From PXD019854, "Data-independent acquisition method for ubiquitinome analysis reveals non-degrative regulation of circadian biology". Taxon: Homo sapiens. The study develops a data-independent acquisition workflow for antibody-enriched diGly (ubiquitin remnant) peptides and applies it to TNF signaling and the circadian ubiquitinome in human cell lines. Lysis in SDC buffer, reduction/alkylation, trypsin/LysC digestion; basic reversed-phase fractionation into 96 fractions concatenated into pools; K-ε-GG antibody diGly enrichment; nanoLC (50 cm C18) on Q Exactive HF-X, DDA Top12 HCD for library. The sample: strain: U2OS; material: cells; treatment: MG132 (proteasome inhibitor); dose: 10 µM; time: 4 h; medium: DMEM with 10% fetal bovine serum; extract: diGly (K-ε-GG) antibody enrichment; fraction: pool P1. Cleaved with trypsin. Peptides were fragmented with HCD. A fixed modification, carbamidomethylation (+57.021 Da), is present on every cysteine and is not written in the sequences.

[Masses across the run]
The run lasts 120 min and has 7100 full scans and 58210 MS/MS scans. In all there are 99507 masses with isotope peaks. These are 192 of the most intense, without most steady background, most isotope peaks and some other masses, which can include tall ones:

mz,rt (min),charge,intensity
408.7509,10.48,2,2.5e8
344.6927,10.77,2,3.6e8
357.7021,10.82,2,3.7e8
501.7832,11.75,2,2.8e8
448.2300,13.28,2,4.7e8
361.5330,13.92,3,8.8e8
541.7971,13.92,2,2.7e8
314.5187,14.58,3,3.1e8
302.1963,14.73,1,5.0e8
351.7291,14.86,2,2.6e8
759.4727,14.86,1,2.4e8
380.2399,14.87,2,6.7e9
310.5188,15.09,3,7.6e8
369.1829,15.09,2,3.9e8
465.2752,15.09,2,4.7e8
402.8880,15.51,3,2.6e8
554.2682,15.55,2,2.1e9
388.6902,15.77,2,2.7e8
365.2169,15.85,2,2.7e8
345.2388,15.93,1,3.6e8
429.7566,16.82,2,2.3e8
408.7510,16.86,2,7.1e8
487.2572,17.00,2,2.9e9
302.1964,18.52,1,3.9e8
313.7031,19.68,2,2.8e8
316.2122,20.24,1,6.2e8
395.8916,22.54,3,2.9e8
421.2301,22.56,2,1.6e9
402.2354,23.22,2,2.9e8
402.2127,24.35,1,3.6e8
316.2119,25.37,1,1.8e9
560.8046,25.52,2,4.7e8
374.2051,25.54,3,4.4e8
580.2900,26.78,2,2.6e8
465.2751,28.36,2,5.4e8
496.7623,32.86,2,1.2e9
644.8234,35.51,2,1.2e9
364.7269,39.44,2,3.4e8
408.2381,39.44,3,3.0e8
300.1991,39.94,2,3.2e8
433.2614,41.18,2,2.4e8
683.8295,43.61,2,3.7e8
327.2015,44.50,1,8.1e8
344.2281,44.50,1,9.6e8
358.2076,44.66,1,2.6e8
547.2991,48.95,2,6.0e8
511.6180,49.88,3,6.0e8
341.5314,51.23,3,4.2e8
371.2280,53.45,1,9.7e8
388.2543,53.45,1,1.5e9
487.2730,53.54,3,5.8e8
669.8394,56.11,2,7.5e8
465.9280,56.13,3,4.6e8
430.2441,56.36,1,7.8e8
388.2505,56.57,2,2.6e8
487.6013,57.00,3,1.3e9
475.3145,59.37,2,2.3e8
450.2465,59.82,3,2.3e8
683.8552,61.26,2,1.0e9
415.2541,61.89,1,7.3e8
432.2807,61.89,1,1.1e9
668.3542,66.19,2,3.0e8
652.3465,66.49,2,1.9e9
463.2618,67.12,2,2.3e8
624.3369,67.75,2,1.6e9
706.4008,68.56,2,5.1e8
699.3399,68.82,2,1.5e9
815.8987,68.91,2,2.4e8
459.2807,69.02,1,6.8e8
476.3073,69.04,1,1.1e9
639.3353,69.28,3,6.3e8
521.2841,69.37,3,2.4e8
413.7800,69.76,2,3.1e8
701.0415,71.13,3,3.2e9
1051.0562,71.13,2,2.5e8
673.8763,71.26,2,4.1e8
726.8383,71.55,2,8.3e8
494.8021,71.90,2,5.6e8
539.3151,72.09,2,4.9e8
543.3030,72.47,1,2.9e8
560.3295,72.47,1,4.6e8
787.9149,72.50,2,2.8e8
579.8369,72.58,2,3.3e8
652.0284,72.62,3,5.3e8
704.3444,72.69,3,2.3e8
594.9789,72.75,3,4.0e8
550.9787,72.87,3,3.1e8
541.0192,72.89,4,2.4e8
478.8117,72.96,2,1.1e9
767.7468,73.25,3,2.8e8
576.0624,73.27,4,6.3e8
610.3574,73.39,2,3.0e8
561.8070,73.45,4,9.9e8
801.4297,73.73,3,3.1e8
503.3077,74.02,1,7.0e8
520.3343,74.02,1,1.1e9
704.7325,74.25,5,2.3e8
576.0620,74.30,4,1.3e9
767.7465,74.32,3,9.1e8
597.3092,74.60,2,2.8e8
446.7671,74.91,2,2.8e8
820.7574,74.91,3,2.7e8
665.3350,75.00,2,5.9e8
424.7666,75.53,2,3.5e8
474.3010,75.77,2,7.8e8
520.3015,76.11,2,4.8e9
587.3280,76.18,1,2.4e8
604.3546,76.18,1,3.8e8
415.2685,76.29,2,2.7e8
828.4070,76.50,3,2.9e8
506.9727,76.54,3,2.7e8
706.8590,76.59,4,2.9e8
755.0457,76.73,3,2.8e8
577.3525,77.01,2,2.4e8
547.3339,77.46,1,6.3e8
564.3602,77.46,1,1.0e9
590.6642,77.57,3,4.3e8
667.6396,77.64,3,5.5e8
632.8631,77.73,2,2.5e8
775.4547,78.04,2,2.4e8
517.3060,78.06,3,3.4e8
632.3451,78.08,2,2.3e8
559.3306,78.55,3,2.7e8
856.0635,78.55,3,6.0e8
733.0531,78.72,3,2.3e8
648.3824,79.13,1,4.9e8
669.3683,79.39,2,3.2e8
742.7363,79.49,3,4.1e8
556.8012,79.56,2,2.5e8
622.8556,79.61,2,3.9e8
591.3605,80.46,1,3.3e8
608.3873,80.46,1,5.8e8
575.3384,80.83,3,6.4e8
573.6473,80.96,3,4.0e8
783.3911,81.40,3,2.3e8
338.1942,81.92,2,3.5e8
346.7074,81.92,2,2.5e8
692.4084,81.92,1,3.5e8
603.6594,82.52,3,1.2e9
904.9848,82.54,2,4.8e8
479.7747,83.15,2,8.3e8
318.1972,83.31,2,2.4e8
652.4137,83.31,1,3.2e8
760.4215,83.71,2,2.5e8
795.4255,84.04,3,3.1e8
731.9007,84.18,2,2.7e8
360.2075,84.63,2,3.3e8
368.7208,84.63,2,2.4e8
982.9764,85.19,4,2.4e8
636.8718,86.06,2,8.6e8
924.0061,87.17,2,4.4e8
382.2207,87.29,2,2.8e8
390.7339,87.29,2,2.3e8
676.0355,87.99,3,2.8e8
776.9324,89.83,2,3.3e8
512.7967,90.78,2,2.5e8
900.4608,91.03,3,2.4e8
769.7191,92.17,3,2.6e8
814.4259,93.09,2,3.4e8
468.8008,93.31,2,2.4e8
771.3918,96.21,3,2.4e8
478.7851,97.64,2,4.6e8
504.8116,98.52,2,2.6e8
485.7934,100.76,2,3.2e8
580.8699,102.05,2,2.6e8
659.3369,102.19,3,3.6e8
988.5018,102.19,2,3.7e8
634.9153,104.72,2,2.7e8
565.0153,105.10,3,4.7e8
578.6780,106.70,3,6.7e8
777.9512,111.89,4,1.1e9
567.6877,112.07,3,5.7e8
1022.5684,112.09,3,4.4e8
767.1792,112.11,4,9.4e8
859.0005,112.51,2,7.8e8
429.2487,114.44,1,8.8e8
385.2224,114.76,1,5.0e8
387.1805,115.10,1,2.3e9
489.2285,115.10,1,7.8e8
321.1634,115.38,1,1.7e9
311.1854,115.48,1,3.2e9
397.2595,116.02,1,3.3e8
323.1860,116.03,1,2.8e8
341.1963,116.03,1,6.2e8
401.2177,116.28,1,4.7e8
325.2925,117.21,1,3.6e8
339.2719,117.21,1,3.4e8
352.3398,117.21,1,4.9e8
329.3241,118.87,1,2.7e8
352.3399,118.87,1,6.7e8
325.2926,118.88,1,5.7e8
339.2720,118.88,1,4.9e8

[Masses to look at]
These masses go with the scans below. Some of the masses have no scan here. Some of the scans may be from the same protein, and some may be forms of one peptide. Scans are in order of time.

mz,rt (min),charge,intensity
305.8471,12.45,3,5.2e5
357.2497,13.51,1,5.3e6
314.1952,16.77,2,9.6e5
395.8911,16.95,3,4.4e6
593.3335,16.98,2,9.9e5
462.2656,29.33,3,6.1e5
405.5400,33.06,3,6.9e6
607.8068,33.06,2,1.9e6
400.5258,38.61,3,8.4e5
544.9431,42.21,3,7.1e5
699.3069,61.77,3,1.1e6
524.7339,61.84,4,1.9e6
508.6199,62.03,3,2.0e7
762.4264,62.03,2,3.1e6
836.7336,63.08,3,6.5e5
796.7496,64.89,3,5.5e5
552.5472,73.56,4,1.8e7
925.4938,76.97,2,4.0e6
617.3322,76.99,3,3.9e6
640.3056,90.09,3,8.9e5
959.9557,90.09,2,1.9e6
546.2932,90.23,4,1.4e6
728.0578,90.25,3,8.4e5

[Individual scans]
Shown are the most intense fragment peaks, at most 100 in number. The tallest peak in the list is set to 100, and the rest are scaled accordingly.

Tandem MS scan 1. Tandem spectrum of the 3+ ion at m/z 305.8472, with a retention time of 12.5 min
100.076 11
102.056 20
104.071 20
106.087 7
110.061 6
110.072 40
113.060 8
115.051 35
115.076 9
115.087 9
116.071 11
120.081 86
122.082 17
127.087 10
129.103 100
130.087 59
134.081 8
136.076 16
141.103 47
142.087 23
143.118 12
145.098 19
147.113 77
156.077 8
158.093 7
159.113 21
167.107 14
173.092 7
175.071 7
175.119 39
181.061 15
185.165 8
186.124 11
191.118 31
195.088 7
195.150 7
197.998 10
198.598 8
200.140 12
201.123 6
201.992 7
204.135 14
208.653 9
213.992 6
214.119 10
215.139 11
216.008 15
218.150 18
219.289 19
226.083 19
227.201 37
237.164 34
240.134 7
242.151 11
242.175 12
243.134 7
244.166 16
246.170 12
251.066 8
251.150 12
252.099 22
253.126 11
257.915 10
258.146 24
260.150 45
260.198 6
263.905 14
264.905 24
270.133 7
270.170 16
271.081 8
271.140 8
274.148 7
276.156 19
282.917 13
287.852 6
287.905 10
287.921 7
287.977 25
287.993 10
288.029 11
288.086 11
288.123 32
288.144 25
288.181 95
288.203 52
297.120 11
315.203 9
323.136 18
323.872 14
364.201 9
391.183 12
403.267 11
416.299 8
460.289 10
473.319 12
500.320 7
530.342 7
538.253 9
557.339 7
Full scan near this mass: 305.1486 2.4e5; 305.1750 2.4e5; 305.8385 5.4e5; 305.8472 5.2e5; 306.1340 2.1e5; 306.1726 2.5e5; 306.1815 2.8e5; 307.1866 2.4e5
Top candidate: EIEARGLK
Probability: 65%
Not ruled out: something else, 35%
Protein: Beta-chimaerin (CHN2, P52757), if the peptide is right
Assignments: 129.103 (y1-H2O) | 147.113 (y1) | 130.087 (y1-NH3) | 237.164 (y4++) | 159.113 (y3++) | 102.056 (a1) | 473.319 (y4) | 215.139 (a2) | 243.134 (b2) | 260.198 (y2)

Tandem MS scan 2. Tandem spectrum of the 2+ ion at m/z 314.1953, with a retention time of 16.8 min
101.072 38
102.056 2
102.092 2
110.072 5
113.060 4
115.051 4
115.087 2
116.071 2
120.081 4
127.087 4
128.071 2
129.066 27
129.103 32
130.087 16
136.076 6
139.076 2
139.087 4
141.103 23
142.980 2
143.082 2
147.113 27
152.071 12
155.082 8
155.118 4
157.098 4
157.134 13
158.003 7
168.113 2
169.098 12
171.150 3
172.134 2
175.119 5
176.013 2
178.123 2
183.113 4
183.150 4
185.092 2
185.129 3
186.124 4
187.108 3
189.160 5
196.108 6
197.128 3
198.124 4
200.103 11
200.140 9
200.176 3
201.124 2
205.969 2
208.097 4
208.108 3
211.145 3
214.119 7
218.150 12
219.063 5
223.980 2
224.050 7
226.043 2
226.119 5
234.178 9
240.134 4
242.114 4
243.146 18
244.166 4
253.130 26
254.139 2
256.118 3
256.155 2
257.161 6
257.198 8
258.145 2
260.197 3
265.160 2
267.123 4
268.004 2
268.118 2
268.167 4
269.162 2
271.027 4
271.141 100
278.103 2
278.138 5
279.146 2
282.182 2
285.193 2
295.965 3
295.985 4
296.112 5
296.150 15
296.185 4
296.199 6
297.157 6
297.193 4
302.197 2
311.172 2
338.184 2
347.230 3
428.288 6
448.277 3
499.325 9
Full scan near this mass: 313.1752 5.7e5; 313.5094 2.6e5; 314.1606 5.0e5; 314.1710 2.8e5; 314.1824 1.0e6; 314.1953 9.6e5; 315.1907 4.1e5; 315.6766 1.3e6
Top candidate: unknown

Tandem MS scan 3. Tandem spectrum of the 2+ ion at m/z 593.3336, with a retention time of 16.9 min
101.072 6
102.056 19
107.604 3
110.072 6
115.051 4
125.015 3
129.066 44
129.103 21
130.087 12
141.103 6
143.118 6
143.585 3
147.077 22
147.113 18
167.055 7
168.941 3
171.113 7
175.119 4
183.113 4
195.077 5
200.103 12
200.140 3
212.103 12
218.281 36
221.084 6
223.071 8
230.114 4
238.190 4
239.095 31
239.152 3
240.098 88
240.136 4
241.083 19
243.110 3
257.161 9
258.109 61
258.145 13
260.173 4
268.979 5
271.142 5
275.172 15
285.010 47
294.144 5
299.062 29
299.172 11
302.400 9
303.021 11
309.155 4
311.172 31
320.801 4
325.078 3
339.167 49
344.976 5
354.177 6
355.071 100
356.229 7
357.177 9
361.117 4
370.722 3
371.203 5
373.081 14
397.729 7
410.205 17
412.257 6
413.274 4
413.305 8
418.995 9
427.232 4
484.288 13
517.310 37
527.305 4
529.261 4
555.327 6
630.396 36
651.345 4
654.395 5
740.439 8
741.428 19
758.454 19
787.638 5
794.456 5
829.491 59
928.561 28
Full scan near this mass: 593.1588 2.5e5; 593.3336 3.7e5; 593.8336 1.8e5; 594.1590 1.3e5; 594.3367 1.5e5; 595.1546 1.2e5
Top candidate: EQVAQLK(gg)QK
Probability: 99%
Not ruled out: -
Protein: Transcription factor Jun (JUN, P05412) (or a close relative)
Assignments: 240.098 (b2-H2O) | 258.109 (b2) | 829.491 (y6) | 339.167 (b3-H2O) | 517.310 (y3) | 630.396 (y4) | 928.561 (y7) | 129.103 (y1-H2O) | 741.428 (y5-NH3) | 758.454 (y5) | 102.056 (a1) | 241.083 (b2-NH3) | 147.113 (y1) | 410.205 (b4-H2O) | 275.172 (y2) | 484.288 (int QLK(gg)) | 258.145 (y2-NH3) | 200.103 (int AQ) | 130.087 (y1-NH3) | 299.172 (int QVA) | 257.161 (y2-H2O) | 357.177 (b3) | 171.113 (int VA) | 356.229 (int LK(gg)) | 143.118 (int VA-CO) | 555.327 (int AQLK(gg)) | 101.072 (Imm-Q) | 412.257 (int VAQL) | 371.203 (int K(gg)Q) | 651.345 (b6-H2O) | 230.114 (a2) | 427.232 (int QVAQ)

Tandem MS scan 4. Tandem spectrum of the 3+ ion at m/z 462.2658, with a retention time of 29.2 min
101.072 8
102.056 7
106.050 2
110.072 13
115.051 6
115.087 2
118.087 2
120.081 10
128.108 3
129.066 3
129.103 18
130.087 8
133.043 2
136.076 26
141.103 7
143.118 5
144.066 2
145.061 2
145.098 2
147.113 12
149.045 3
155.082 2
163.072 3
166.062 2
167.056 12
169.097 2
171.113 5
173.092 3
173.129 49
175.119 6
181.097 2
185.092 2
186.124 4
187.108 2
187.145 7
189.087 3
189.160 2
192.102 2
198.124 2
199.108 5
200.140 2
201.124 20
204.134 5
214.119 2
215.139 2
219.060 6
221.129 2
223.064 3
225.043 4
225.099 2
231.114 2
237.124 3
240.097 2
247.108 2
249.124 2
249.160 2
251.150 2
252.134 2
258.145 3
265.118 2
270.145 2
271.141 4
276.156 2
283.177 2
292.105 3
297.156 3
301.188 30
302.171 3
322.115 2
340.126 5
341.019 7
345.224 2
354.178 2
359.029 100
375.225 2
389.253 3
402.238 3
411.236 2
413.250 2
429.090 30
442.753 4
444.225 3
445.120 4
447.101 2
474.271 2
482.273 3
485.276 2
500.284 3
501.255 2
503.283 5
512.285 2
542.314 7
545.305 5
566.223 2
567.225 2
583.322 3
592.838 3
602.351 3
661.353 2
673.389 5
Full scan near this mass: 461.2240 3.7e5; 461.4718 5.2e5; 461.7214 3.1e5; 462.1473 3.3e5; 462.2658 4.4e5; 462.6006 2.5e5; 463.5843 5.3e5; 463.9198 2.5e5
Top candidate: TVTPAK(gg)AVTTPGK
Probability: 99%
Not ruled out: -
Protein: Nucleolin (NCL, P19338)
Assignments: 173.129 (a2) | 301.188 (y3) | 201.124 (b2) | 129.103 (y1-H2O) | 147.113 (y1) | 130.087 (y1-NH3) | 542.314 (y10++) | 673.389 (y7) | 204.134 (y2) | 503.283 (y5) | 186.124 (y2-H2O) | 402.238 (y4) | 602.351 (y6) | 302.171 (b3) | 592.838 (y11++) | 482.273 (int PAK(gg)A) | 485.276 (y5-H2O) | 283.177 (y3-H2O) | 187.108 (y2-NH3) | 411.236 (int PAK(gg)) | 512.285 (int TPAK(gg)) | 252.134 (int TPA-H2O) | 270.145 (int TPA) | 413.250 (int K(gg)AV)

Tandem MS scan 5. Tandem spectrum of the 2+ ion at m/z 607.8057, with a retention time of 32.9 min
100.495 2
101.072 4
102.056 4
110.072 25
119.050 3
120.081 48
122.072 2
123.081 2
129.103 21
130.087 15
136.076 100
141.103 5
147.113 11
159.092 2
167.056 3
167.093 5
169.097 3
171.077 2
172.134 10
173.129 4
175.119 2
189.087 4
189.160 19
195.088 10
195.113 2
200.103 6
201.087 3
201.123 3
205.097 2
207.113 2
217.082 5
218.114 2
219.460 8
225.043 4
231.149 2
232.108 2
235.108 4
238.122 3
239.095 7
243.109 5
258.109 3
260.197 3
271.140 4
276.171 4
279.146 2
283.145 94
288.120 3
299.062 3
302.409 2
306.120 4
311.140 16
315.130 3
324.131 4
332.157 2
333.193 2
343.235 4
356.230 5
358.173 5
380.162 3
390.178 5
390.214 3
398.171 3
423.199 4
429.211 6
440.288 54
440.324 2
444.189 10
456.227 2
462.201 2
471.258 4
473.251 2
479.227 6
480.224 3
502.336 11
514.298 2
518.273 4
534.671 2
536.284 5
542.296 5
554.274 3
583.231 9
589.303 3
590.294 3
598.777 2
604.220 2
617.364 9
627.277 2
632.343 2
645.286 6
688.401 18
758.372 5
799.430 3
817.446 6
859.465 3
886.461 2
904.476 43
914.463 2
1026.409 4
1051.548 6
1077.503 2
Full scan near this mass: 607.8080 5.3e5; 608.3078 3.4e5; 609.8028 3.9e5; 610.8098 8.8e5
Top candidate: YFSEADK(gg)IK
Probability: 99%
Not ruled out: -
Protein: Inosine-5'-monophosphate dehydrogenase 2 (IMPDH2, P12268)
Assignments: 136.076 (Imm-Y) | 283.145 (a2) | 120.081 (Imm-F) | 904.476 (y7) | 129.103 (y1-H2O) | 688.401 (y5) | 311.140 (b2) | 130.087 (y1-NH3) | 502.336 (y3) | 147.113 (y1) | 617.364 (y4) | 817.446 (y6) | 429.211 (int ADK(gg)) | 1051.548 (y8) | 217.082 (int SE) | 356.230 (int K(gg)I) | 358.173 (int DK(gg)) | 542.296 (int ADK(gg)I) | 189.087 (int SE-CO) | 235.108 (int FS) | 102.056 (Imm-E) | 471.258 (int DK(gg)I) | 260.197 (y2) | 201.087 (int EA) | 288.120 (int SEA) | 398.171 (b3) | 380.162 (b3-H2O) | 799.430 (y6-H2O) | 207.113 (int FS-CO) | 886.461 (y7-H2O)

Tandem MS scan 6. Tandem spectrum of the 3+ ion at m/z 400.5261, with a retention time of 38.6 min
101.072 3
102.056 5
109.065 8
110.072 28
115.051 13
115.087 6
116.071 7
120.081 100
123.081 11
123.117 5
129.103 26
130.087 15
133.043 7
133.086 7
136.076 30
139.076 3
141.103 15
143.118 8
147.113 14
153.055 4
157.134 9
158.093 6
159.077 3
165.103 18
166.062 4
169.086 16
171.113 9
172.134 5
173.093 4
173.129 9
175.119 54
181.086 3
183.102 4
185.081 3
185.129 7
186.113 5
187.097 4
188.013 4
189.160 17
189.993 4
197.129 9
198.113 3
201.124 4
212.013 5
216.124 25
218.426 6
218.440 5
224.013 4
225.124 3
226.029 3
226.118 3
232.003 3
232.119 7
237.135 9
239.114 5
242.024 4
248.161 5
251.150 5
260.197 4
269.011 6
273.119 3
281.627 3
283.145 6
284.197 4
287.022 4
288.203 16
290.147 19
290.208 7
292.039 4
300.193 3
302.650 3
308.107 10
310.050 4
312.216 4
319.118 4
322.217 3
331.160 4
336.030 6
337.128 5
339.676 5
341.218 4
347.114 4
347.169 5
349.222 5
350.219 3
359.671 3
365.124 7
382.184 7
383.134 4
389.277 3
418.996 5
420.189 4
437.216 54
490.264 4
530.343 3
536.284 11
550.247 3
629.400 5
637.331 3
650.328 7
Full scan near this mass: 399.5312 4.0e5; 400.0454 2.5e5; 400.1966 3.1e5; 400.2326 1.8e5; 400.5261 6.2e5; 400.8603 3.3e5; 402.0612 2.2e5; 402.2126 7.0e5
Top candidate: FCK(gg)NVFDR
Probability: 99%
Not ruled out: -
Protein: Ras-related protein Rab-36 (RAB36, O95755)
Assignments: 120.081 (Imm-F) | 437.216 (y3) | 175.119 (y1) | 290.147 (y2) | 536.284 (y4) | 308.107 (b2) | 133.043 (Imm-C(cam)) | 650.328 (y5) | 382.184 (b5++) | 158.093 (y1-NH3) | 420.189 (y3-NH3) | 273.119 (y2-NH3) | 550.247 (b3)

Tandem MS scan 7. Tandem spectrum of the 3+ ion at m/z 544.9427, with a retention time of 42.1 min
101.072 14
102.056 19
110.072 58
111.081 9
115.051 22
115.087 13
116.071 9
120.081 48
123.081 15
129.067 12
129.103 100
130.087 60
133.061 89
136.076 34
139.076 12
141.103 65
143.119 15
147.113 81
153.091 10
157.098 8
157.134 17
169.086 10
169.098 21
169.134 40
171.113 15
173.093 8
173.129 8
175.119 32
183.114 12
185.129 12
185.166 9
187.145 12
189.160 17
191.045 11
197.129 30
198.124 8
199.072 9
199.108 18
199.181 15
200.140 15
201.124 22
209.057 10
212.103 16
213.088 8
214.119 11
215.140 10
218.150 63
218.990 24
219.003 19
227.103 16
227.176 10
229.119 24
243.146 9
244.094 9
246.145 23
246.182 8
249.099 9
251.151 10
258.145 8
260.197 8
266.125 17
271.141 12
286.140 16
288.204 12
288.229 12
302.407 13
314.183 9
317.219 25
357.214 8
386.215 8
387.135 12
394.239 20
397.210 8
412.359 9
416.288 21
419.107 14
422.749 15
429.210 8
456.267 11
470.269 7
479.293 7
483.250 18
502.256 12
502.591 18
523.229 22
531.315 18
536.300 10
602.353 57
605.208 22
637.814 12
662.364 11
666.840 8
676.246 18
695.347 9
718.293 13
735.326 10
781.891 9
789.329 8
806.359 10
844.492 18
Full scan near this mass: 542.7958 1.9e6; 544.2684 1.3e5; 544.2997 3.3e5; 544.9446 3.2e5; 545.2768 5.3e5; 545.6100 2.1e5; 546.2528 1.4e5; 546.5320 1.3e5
Top candidate: APECM(ox)ALK(gg)ADVVAK
Probability: 99%
Not ruled out: -
Protein: Structural maintenance of chromosomes protein 6 (SMC6, Q96SB8)
Assignments: 129.103 (y1-H2O) | 147.113 (y1) | 141.103 (a2) | 218.150 (y2) | 130.087 (y1-NH3) | 602.353 (y6) | 317.219 (y3) | 201.124 (y2-NH3) | 605.208 (b5) | 169.098 (b2) | 416.288 (y4) | 102.056 (Imm-E) | 676.246 (b6) | 531.315 (y5) | 844.492 (y7) | 286.140 (int ADV) | 200.140 (y2-H2O) | 422.749 (y7++) | 718.293 (int PECM(ox)AL) | 387.135 (int PEC) | 789.329 (b7) | 429.210 (int K(gg)AD) | 479.293 (y8++)

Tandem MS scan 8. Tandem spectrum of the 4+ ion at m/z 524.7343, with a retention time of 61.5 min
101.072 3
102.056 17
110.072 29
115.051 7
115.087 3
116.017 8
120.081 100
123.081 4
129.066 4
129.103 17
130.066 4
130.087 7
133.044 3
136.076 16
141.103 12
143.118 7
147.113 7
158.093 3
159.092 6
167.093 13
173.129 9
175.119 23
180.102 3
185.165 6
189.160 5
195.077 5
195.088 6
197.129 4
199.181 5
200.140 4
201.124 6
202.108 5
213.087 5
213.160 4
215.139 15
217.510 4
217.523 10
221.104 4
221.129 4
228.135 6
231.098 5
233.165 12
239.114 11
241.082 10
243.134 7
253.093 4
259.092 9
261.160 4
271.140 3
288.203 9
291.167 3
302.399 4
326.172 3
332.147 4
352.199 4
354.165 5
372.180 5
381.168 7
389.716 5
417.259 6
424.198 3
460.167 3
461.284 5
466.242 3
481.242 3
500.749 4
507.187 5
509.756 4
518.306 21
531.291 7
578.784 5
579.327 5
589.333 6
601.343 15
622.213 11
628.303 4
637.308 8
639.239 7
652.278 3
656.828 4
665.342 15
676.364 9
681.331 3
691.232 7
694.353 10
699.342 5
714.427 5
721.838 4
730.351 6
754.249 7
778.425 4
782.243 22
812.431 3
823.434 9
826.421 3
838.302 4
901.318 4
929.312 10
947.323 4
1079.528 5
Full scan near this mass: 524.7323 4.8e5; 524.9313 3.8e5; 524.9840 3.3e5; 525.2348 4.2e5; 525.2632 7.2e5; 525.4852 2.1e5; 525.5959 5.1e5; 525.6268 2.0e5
Top candidate: EEEHDCFLEEIM(ox)TK(gg)R
Probability: 90%
Not ruled out: -
Protein: Inosine-5'-monophosphate dehydrogenase 2 (IMPDH2, P12268)
Assignments: 120.081 (Imm-F) | 110.072 (Imm-H) | 175.119 (y1) | 782.243 (b6-H2O) | 518.306 (y3) | 102.056 (a1) | 665.342 (y4) | 601.343 (y4-CH4SO) | 622.213 (b5-H2O) | 929.312 (b7-H2O) | 241.082 (b2-H2O) | 259.092 (b2) | 417.259 (y2) | 231.098 (a2) | 507.187 (b4-H2O) | 714.427 (y5-CH4SO) | 389.716 (y5++) | 372.180 (int LEE) | 354.165 (int LEE-H2O) | 509.756 (y7-H2O++) | 778.425 (y5) | 947.323 (b7) | 133.044 (Imm-C(cam)) | 158.093 (y1-NH3)

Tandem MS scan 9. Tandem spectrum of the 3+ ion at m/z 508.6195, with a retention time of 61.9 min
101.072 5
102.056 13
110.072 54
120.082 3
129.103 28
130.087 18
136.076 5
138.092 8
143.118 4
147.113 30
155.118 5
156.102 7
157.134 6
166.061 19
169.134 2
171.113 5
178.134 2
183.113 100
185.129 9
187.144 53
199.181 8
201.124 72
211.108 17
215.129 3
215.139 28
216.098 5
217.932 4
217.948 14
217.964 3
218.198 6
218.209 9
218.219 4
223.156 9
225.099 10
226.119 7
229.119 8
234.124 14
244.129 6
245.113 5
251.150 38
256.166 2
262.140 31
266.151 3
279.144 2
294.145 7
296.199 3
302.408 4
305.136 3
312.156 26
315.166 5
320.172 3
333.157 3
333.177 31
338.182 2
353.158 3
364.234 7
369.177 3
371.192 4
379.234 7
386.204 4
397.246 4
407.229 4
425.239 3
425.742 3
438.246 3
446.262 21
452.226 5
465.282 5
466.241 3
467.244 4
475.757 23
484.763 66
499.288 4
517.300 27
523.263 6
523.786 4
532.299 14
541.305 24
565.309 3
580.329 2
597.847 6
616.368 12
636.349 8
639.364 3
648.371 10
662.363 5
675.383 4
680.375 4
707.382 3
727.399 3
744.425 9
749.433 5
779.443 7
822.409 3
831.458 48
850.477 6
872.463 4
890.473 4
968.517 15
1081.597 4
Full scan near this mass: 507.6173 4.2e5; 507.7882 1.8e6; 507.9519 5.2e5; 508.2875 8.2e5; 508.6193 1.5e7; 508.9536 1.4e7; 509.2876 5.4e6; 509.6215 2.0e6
Top candidate: EVTLIHSQVALADK
Probability: 99%
Not ruled out: -
Protein: Ferroptosis suppressor protein 1 (AIFM2, Q9BRQ8)
Assignments: 201.124 (a2) | 484.763 (y9++) | 110.072 (Imm-H) | 187.144 (int TL-CO) | 831.458 (y8) | 251.150 (int IH) | 262.140 (y2) | 333.177 (y3) | 147.113 (y1) | 129.103 (y1-H2O) | 215.139 (int TL) | 517.300 (y5) | 312.156 (b3-H2O) | 541.305 (y10++) | 475.757 (y9-H2O++) | 446.262 (y4) | 130.087 (y1-NH3) | 211.108 (b2-H2O) | 968.517 (y9) | 532.299 (y10-H2O++) | 102.056 (a1) | 616.368 (y6) | 648.371 (y12++) | 225.099 (int HS) | 223.156 (int IH-CO) | 185.129 (int AL) | 744.425 (y7) | 229.119 (b2) | 364.234 (int LIH) | 244.129 (y2-H2O) | 157.134 (int AL-CO) | 597.847 (y11++) | 216.098 (int SQ) | 171.113 (int VA) | 245.113 (y2-NH3) | 465.282 (int TLIH) | 101.072 (Imm-Q) | 315.166 (y3-H2O) | 452.226 (int HSQV) | 499.288 (y5-H2O) | 675.383 (b6-H2O) | 143.118 (int VA-CO) | 680.375 (b13-H2O++) | 386.204 (int SQVA) | 371.192 (int ALAD) | 407.229 (y8-H2O++) | 1081.597 (y10) | 890.473 (b8-H2O) | 466.241 (int IHSQ) | 727.399 (y7-NH3) | 639.364 (y12-H2O++) | 320.172 (int IHS-H2O) | 353.158 (int HSQ) | 425.239 (b4-H2O) | 338.182 (int IHS) | 256.166 (int ALA)

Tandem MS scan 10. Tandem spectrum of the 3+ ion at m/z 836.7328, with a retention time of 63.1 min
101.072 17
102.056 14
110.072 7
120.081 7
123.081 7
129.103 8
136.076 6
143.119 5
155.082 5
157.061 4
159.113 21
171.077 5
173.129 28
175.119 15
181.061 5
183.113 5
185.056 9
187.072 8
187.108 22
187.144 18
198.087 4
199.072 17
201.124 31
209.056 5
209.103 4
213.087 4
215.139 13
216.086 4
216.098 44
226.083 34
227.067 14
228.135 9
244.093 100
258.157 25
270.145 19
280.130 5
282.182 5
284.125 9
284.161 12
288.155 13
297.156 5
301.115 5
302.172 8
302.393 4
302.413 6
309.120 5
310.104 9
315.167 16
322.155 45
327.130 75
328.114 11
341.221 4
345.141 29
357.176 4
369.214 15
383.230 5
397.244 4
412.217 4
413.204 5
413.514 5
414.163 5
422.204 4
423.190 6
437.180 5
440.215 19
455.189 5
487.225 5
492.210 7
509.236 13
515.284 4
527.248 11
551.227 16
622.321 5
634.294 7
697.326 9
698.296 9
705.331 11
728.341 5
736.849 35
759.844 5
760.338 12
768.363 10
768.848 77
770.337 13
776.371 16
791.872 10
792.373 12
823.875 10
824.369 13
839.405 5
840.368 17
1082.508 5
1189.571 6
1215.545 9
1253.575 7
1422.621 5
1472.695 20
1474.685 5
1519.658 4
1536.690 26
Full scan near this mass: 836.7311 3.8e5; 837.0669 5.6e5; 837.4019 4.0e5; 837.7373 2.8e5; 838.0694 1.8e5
Top candidate: NETLSISVQPGEGNK(gg)AAFNDM(ox)R
Probability: 99%
Not ruled out: -
Protein: Structural maintenance of chromosomes protein 6 (SMC6, Q96SB8)
Assignments: 244.093 (b2) | 768.848 (y13++) | 327.130 (b3-H2O) | 322.155 (y2) | 216.098 (a2) | 736.849 (y13-CH4SO++) | 226.083 (b2-H2O) | 201.124 (int LS) | 345.141 (b3) | 173.129 (int LS-CO) | 1536.690 (y13) | 258.157 (y2-CH4SO) | 187.108 (int SV) | 159.113 (int SV-CO) | 1472.695 (y13-CH4SO) | 440.215 (b4-H2O) | 270.145 (int SIS-H2O) | 187.144 (int TL-CO) | 840.368 (y7) | 101.072 (Imm-Q) | 776.371 (y7-CH4SO) | 315.167 (int SVQ) | 551.227 (y4) | 175.119 (y1) | 102.056 (Imm-E) | 227.067 (b2-NH3) | 824.369 (y14-NH3++) | 215.139 (int TL) | 288.155 (int SIS) | 760.338 (y13-NH3++) | 284.161 (int TLS-H2O) | 328.114 (b3-NH3) | 705.331 (y6-CH4SO) | 527.248 (b5-H2O) | 823.875 (y14-H2O++) | 284.125 (int PGE) | 697.326 (int PGEGNK(gg)) | 228.135 (int VQ) | 698.296 (y5) | 302.172 (int TLS) | 187.072 (int GE) | 634.294 (y5-CH4SO) | 1253.575 (y10) | 120.081 (Imm-F) | 1189.571 (y10-CH4SO) | 487.225 (y4-CH4SO) | 301.115 (int EGN) | 437.180 (y3) | 155.082 (int PG) | 455.189 (int PGEGN) | 1082.508 (y8) | 1422.621 (y12-NH3) | 759.844 (y13-H2O++) | 183.113 (int LS-H2O) | 728.341 (b7-NH3) | 297.156 (int SVQ-H2O) | 412.217 (int SVQP) | 1519.658 (y13-NH3)

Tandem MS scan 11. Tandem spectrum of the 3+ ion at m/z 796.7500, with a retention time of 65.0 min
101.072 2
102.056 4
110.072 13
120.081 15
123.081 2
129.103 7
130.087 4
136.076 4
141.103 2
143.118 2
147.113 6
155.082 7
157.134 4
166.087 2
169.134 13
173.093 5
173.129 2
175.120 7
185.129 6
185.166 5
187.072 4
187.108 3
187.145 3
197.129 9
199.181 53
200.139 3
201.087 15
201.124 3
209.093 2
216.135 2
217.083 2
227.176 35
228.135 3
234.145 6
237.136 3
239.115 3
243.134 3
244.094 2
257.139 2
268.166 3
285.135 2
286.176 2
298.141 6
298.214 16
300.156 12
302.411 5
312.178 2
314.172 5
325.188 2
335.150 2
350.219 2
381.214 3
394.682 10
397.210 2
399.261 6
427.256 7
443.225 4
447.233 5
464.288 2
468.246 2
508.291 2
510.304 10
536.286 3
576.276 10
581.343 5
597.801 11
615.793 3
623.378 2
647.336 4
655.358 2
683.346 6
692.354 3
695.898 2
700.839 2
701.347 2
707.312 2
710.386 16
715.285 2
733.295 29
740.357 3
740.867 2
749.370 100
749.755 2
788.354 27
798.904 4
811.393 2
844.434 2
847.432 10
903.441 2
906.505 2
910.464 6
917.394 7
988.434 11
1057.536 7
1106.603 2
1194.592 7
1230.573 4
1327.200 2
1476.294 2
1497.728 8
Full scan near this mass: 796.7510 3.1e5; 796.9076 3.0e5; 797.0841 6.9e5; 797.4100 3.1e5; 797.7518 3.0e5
Top candidate: unassigned

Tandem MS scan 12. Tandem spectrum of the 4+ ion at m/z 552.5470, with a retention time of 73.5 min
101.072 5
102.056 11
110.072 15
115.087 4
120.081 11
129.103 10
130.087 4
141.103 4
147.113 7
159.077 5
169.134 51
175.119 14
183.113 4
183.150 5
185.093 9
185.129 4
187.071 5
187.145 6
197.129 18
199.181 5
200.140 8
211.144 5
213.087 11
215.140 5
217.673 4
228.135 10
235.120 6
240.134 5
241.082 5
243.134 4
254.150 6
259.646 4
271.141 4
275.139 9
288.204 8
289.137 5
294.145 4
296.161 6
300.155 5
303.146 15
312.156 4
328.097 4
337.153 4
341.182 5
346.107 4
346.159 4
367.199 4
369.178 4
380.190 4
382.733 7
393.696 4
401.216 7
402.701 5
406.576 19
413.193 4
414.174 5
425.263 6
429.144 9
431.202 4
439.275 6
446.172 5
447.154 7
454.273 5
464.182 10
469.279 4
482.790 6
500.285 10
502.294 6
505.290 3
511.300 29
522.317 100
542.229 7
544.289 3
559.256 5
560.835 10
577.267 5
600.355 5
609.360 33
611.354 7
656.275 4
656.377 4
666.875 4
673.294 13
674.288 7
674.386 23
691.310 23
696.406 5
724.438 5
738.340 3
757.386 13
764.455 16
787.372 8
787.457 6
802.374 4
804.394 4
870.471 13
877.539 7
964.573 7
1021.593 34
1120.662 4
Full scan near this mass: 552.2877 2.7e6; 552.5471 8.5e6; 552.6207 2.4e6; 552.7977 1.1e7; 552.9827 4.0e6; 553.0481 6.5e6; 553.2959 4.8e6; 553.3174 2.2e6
Top candidate: QSM(ox)TLNLADPVGSLK(gg)PHLR
Probability: 99%
Not ruled out: -
Protein: Transcription factor Jun (JUN, P05412)
Assignments: 522.317 (y4) | 169.134 (int PV-CO) | 1021.593 (y8) | 609.360 (y10++) | 511.300 (y8++) | 691.310 (b6) | 406.576 (y10+++) | 197.129 (int PV) | 764.455 (y5) | 110.072 (Imm-H) | 175.119 (y1) | 673.294 (b6-H2O) | 213.087 (int DP) | 464.182 (b4) | 560.835 (y9++) | 228.135 (int LN) | 500.285 (int GSLK(gg)) | 185.093 (int DP-CO) | 288.204 (y2) | 787.372 (b7-NH3) | 200.140 (int LN-CO) | 877.539 (y6) | 674.288 (b6-NH3) | 447.154 (b4-NH3) | 964.573 (y7) | 382.733 (y5++) | 254.150 (int PVG) | 187.145 (int TL-CO) | 425.263 (y3) | 482.790 (y7++) | 502.294 (y8-H2O++) | 235.120 (int PH) | 439.275 (y6++) | 215.140 (int TL) | 577.267 (b5) | 101.072 (a1) | 187.071 (int AD) | 600.355 (y10-H2O++) | 159.077 (int AD-CO) | 300.155 (int LAD) | 696.406 (int PVGSLK(gg)) | 559.256 (b5-H2O) | 446.172 (b4-H2O) | 341.182 (int PVGS) | 312.156 (int DPV) | 1120.662 (y9) | 804.394 (b7) | 369.178 (int DPVG) | 346.107 (b3-NH3) | 666.875 (y11++) | 185.129 (int LA) | 505.290 (y4-NH3)

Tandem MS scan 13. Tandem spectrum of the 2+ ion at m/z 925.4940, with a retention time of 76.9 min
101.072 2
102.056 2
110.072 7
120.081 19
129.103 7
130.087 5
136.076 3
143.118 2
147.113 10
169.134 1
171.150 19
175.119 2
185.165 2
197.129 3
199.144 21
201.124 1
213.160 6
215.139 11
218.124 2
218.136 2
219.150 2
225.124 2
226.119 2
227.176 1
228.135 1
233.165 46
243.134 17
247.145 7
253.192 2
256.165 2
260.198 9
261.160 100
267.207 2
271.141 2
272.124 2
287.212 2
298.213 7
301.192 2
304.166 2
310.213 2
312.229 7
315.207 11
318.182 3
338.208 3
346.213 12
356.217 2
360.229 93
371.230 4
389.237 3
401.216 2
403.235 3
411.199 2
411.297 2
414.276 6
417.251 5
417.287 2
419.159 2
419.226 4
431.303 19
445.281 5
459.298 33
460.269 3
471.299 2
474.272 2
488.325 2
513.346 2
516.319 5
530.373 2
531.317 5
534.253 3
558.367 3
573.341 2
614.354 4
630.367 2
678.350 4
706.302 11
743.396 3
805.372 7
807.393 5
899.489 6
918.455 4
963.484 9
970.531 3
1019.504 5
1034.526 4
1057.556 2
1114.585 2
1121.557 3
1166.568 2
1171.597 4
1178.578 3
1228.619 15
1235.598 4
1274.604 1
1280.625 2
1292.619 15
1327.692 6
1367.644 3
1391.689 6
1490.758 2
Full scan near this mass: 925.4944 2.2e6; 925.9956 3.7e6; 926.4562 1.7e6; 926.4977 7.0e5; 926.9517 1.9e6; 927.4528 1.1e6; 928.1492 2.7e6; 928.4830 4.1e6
Top candidate: FIVVVGGGSAGVEM(ox)AAEIK
Probability: 99%
Not ruled out: -
Protein: Ferroptosis suppressor protein 1 (AIFM2, Q9BRQ8)
Assignments: 261.160 (b2) | 360.229 (b3) | 233.165 (a2) | 459.298 (b4) | 199.144 (int VV) | 171.150 (int VV-CO) | 120.081 (Imm-F) | 431.303 (a4) | 1292.619 (y14) | 1228.619 (y14-CH4SO) | 147.113 (y1) | 963.484 (y9) | 260.198 (y2) | 298.213 (int VVV) | 312.229 (int IVV) | 129.103 (y1-H2O) | 1327.692 (y15-CH4SO) | 1391.689 (y15) | 213.160 (int IV) | 899.489 (y9-CH4SO) | 531.317 (y5) | 807.393 (y7) | 130.087 (y1-NH3) | 1235.598 (y13) | 678.350 (y6) | 614.354 (y6-CH4SO) | 371.230 (y3-H2O) | 1034.526 (y10) | 1171.597 (y13-CH4SO) | 1178.578 (y12) | 743.396 (y7-CH4SO) | 389.237 (y3) | 558.367 (b5) | 1121.557 (y11) | 185.165 (int IV-CO) | 411.297 (int IVVV) | 530.373 (a5) | 256.165 (int VVG) | 1057.556 (y11-CH4SO) | 271.141 (int VGGG) | 419.159 (int EM(ox)AA) | 272.124 (int AAE) | 1490.758 (y16) | 102.056 (Imm-E) | 1274.604 (y14-H2O) | 228.135 (int AGV)
Likely co-fragmented peptide: ELLESNFTLVGDDGTNK [z=2] - 243.134 (b2) | 356.217 (b3) | 419.226 (y4) | 534.253 (y5) | 706.302 (y7) | 805.372 (y8) | 918.455 (y9) | 1019.504 (y10) | 1166.568 (y11) | 1367.644 (y13)

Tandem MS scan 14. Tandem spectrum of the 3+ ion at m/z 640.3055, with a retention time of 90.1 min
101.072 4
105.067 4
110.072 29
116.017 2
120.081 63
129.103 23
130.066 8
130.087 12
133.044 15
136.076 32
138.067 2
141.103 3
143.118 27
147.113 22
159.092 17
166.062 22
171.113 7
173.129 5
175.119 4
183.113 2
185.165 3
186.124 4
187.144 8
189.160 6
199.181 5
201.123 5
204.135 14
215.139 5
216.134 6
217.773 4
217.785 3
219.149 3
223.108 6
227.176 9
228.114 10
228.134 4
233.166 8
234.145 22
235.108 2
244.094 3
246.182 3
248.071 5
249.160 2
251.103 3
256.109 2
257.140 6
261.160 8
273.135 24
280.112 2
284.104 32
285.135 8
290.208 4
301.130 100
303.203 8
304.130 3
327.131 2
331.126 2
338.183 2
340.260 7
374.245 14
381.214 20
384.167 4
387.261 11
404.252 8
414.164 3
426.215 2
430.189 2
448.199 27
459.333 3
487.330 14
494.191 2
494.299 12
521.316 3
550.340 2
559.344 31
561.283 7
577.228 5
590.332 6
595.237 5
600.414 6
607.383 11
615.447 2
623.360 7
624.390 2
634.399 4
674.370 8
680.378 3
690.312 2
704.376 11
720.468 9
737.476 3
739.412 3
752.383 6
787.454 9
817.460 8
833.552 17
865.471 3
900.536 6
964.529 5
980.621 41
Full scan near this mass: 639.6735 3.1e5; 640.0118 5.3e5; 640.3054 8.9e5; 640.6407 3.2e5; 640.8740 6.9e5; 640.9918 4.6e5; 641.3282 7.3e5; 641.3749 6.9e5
Top candidate: YSDQTISCFLNWTVGK
Probability: 99%
Not ruled out: -
Protein: Homocysteine-responsive endoplasmic reticulum-resident ubiquitin-like domain member 2 protein (HERPUD2, Q9BSE4)
Assignments: 120.081 (Imm-F) | 136.076 (Imm-Y) | 129.103 (y1-H2O) | 147.113 (y1) | 159.092 (Imm-W) | 133.044 (Imm-C(cam)) | 204.135 (y2) | 130.087 (y1-NH3) | 704.376 (y6) | 404.252 (y4) | 303.203 (y3) | 817.460 (y7) | 590.332 (y5) | 223.108 (a2) | 577.228 (b5-H2O) | 964.529 (y8) | 595.237 (b5) | 186.124 (y2-H2O) | 101.072 (Imm-Q) | 251.103 (b2) | 331.126 (int SDQ) | 494.191 (b4) | 690.312 (b6-H2O)
Likely co-fragmented peptide: YHFLILLFSK [z=2] - 234.145 (y2) | 301.130 (b2) | 381.214 (y3) | 448.199 (b3) | 494.299 (y4) | 561.283 (b4) | 607.383 (y5) | 674.370 (b5) | 720.468 (y6) | 787.454 (b6) | 833.552 (y7) | 900.536 (b7) | 980.621 (y8)

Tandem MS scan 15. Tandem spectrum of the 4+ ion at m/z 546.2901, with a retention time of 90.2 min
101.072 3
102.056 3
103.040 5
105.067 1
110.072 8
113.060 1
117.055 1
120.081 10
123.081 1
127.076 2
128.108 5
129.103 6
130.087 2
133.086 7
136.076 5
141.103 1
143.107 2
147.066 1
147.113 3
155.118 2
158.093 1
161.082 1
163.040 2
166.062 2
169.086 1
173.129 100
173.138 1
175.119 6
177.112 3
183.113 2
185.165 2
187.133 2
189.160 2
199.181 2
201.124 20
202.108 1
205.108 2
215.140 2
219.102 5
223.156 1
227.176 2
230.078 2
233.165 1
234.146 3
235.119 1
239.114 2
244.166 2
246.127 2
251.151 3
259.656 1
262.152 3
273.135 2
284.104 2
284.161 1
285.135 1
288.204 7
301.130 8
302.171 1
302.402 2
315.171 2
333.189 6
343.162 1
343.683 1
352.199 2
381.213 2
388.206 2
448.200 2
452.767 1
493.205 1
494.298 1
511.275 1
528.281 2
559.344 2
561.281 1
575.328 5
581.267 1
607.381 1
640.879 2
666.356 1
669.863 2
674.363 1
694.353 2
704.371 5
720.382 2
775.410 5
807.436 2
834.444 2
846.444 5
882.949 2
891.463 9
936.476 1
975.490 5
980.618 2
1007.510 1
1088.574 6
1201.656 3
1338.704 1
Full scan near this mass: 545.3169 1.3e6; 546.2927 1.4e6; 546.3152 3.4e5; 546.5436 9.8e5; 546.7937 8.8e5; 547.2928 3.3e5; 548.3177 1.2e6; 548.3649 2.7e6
Top candidate: SITVNDLTHLLEAAEK(gg)ASR
Probability: 90%
Not ruled out: -
Protein: Sterile alpha motif domain-containing protein 9-like (SAMD9L, Q8IVG5)
Assignments: 173.129 (a2) | 201.124 (b2) | 891.463 (y15++) | 110.072 (Imm-H) | 175.119 (y1) | 1088.574 (y9) | 333.189 (y3) | 575.328 (y4) | 775.410 (y6) | 975.490 (y8) | 704.371 (y5) | 846.444 (y7) | 251.151 (int HL) | 1201.656 (y10) | 102.056 (Imm-E) | 262.152 (y2) | 669.863 (y11++) | 834.444 (y14++) | 352.199 (int LTH) | 882.949 (y15-NH3++) | 230.078 (int ND) | 183.113 (b2-H2O) | 199.181 (int LL-CO) | 720.382 (y12++) | 239.114 (int TH) | 227.176 (int LL) | 215.140 (int IT) | 388.206 (y6++) | 302.171 (b3) | 284.161 (b3-H2O) | 343.162 (int NDL) | 343.683 (y5-H2O++) | 1338.704 (y11) | 158.093 (y1-NH3) | 223.156 (int HL-CO)

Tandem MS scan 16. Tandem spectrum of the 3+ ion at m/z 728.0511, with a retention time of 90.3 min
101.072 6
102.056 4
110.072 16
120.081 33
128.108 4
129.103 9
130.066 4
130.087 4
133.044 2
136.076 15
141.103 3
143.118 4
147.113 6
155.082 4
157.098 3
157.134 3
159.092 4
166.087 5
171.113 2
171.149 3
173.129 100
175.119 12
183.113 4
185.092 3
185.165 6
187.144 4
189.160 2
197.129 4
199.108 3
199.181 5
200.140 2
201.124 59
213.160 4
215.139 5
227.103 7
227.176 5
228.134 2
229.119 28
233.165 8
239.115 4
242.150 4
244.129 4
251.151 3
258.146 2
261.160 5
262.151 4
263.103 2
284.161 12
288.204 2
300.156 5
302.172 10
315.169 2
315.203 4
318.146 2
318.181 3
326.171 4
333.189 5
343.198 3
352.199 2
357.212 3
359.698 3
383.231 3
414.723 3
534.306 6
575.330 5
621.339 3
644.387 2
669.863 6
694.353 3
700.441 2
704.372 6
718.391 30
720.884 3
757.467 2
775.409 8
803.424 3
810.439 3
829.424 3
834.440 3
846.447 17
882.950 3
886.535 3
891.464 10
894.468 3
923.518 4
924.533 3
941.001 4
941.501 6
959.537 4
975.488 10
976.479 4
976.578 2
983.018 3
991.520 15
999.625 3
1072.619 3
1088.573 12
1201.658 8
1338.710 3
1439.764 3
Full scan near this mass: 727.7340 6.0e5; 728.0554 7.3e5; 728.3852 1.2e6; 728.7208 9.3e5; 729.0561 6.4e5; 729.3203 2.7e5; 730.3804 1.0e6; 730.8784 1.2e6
Same neutral mass as scan 15, in a different charge state and at about the same time. Shared peaks include scan 15's y7, y8, y9, y10, y11, y11++, y14++ and y15++.
Top candidate: SITVNDLTHLLEAAEK(gg)ASR
Probability: 90%
Not ruled out: -
Protein: Sterile alpha motif domain-containing protein 9-like (SAMD9L, Q8IVG5)
Assignments: 173.129 (a2) | 201.124 (b2) | 229.119 (int DL) | 846.447 (y7) | 110.072 (Imm-H) | 991.520 (y17++) | 175.119 (y1) | 284.161 (b3-H2O) | 1088.573 (y9) | 891.464 (y15++) | 975.488 (y8) | 302.172 (b3) | 1201.658 (y10) | 775.409 (y6) | 704.372 (y5) | 941.501 (y16++ 13C) | 669.863 (y11++) | 199.181 (int LL-CO) | 575.330 (y4) | 227.176 (int LL) | 215.139 (int IT) | 333.189 (y3) | 187.144 (int IT-CO) | 941.001 (y16++) | 183.113 (b2-H2O) | 197.129 (int IT-H2O) | 102.056 (Imm-E) | 239.115 (int TH) | 262.151 (y2) | 834.440 (y14++) | 1338.710 (y11) | 251.151 (int HL) | 383.231 (b4-H2O) | 829.424 (y7-NH3) | 414.723 (y7-H2O++) | 1439.764 (y12) | 882.950 (y15-NH3++) | 315.169 (int TVN) | 352.199 (int LTH)

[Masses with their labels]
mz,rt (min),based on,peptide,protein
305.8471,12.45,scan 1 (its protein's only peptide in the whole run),EIEARGLK (uncertain),"CHN2, if the peptide is right (rests on one peptide)"
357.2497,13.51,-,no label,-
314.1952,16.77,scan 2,no label,-
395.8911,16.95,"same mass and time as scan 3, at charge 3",EQVAQLK(gg)QK,JUN (or a close relative)
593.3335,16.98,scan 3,EQVAQLK(gg)QK,JUN (or a close relative)
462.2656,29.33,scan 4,TVTPAK(gg)AVTTPGK,NCL
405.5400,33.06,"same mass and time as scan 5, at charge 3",YFSEADK(gg)IK,IMPDH2
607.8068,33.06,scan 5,YFSEADK(gg)IK,IMPDH2
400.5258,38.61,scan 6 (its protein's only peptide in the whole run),FCK(gg)NVFDR,RAB36 (rests on one peptide)
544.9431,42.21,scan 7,APECM(ox)ALK(gg)ADVVAK,SMC6
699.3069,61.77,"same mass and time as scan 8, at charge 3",EEEHDCFLEEIM(ox)TK(gg)R,IMPDH2
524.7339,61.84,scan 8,EEEHDCFLEEIM(ox)TK(gg)R,IMPDH2
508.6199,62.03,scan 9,EVTLIHSQVALADK,AIFM2
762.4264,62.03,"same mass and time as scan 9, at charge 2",EVTLIHSQVALADK,AIFM2
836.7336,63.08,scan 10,NETLSISVQPGEGNK(gg)AAFNDM(ox)R,SMC6
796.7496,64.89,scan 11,no label,-
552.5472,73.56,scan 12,QSM(ox)TLNLADPVGSLK(gg)PHLR,JUN
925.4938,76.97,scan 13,FIVVVGGGSAGVEM(ox)AAEIK,AIFM2
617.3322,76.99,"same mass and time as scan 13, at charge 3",FIVVVGGGSAGVEM(ox)AAEIK,AIFM2
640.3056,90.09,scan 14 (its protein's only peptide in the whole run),YSDQTISCFLNWTVGK,HERPUD2 (rests on one peptide)
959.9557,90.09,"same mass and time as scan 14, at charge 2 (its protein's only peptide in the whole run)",YSDQTISCFLNWTVGK,HERPUD2 (rests on one peptide)
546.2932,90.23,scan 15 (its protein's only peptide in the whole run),SITVNDLTHLLEAAEK(gg)ASR,SAMD9L (rests on one peptide)
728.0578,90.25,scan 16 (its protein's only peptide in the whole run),SITVNDLTHLLEAAEK(gg)ASR,SAMD9L (rests on one peptide)

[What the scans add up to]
- Scans 3 and 12: 2 peptides of Transcription factor Jun (JUN, P05412). These scans cover residues 36-54 and 303-311 of its 331 residues. 1 of the peptides could also come from a close relative.
- Scans 5 and 8: 2 peptides of Inosine-5'-monophosphate dehydrogenase 2 (IMPDH2, P12268). These scans cover residues 168-182 and 430-438 of its 514 residues.
- Scans 7 and 10: 2 peptides of Structural maintenance of chromosomes protein 6 (SMC6, Q96SB8). These scans cover residues 343-356 and 964-985 of its 1091 residues.
- Scans 9 and 13: 2 peptides of Ferroptosis suppressor protein 1 (AIFM2, Q9BRQ8). These scans cover residues 144-162 and 169-182 of its 373 residues.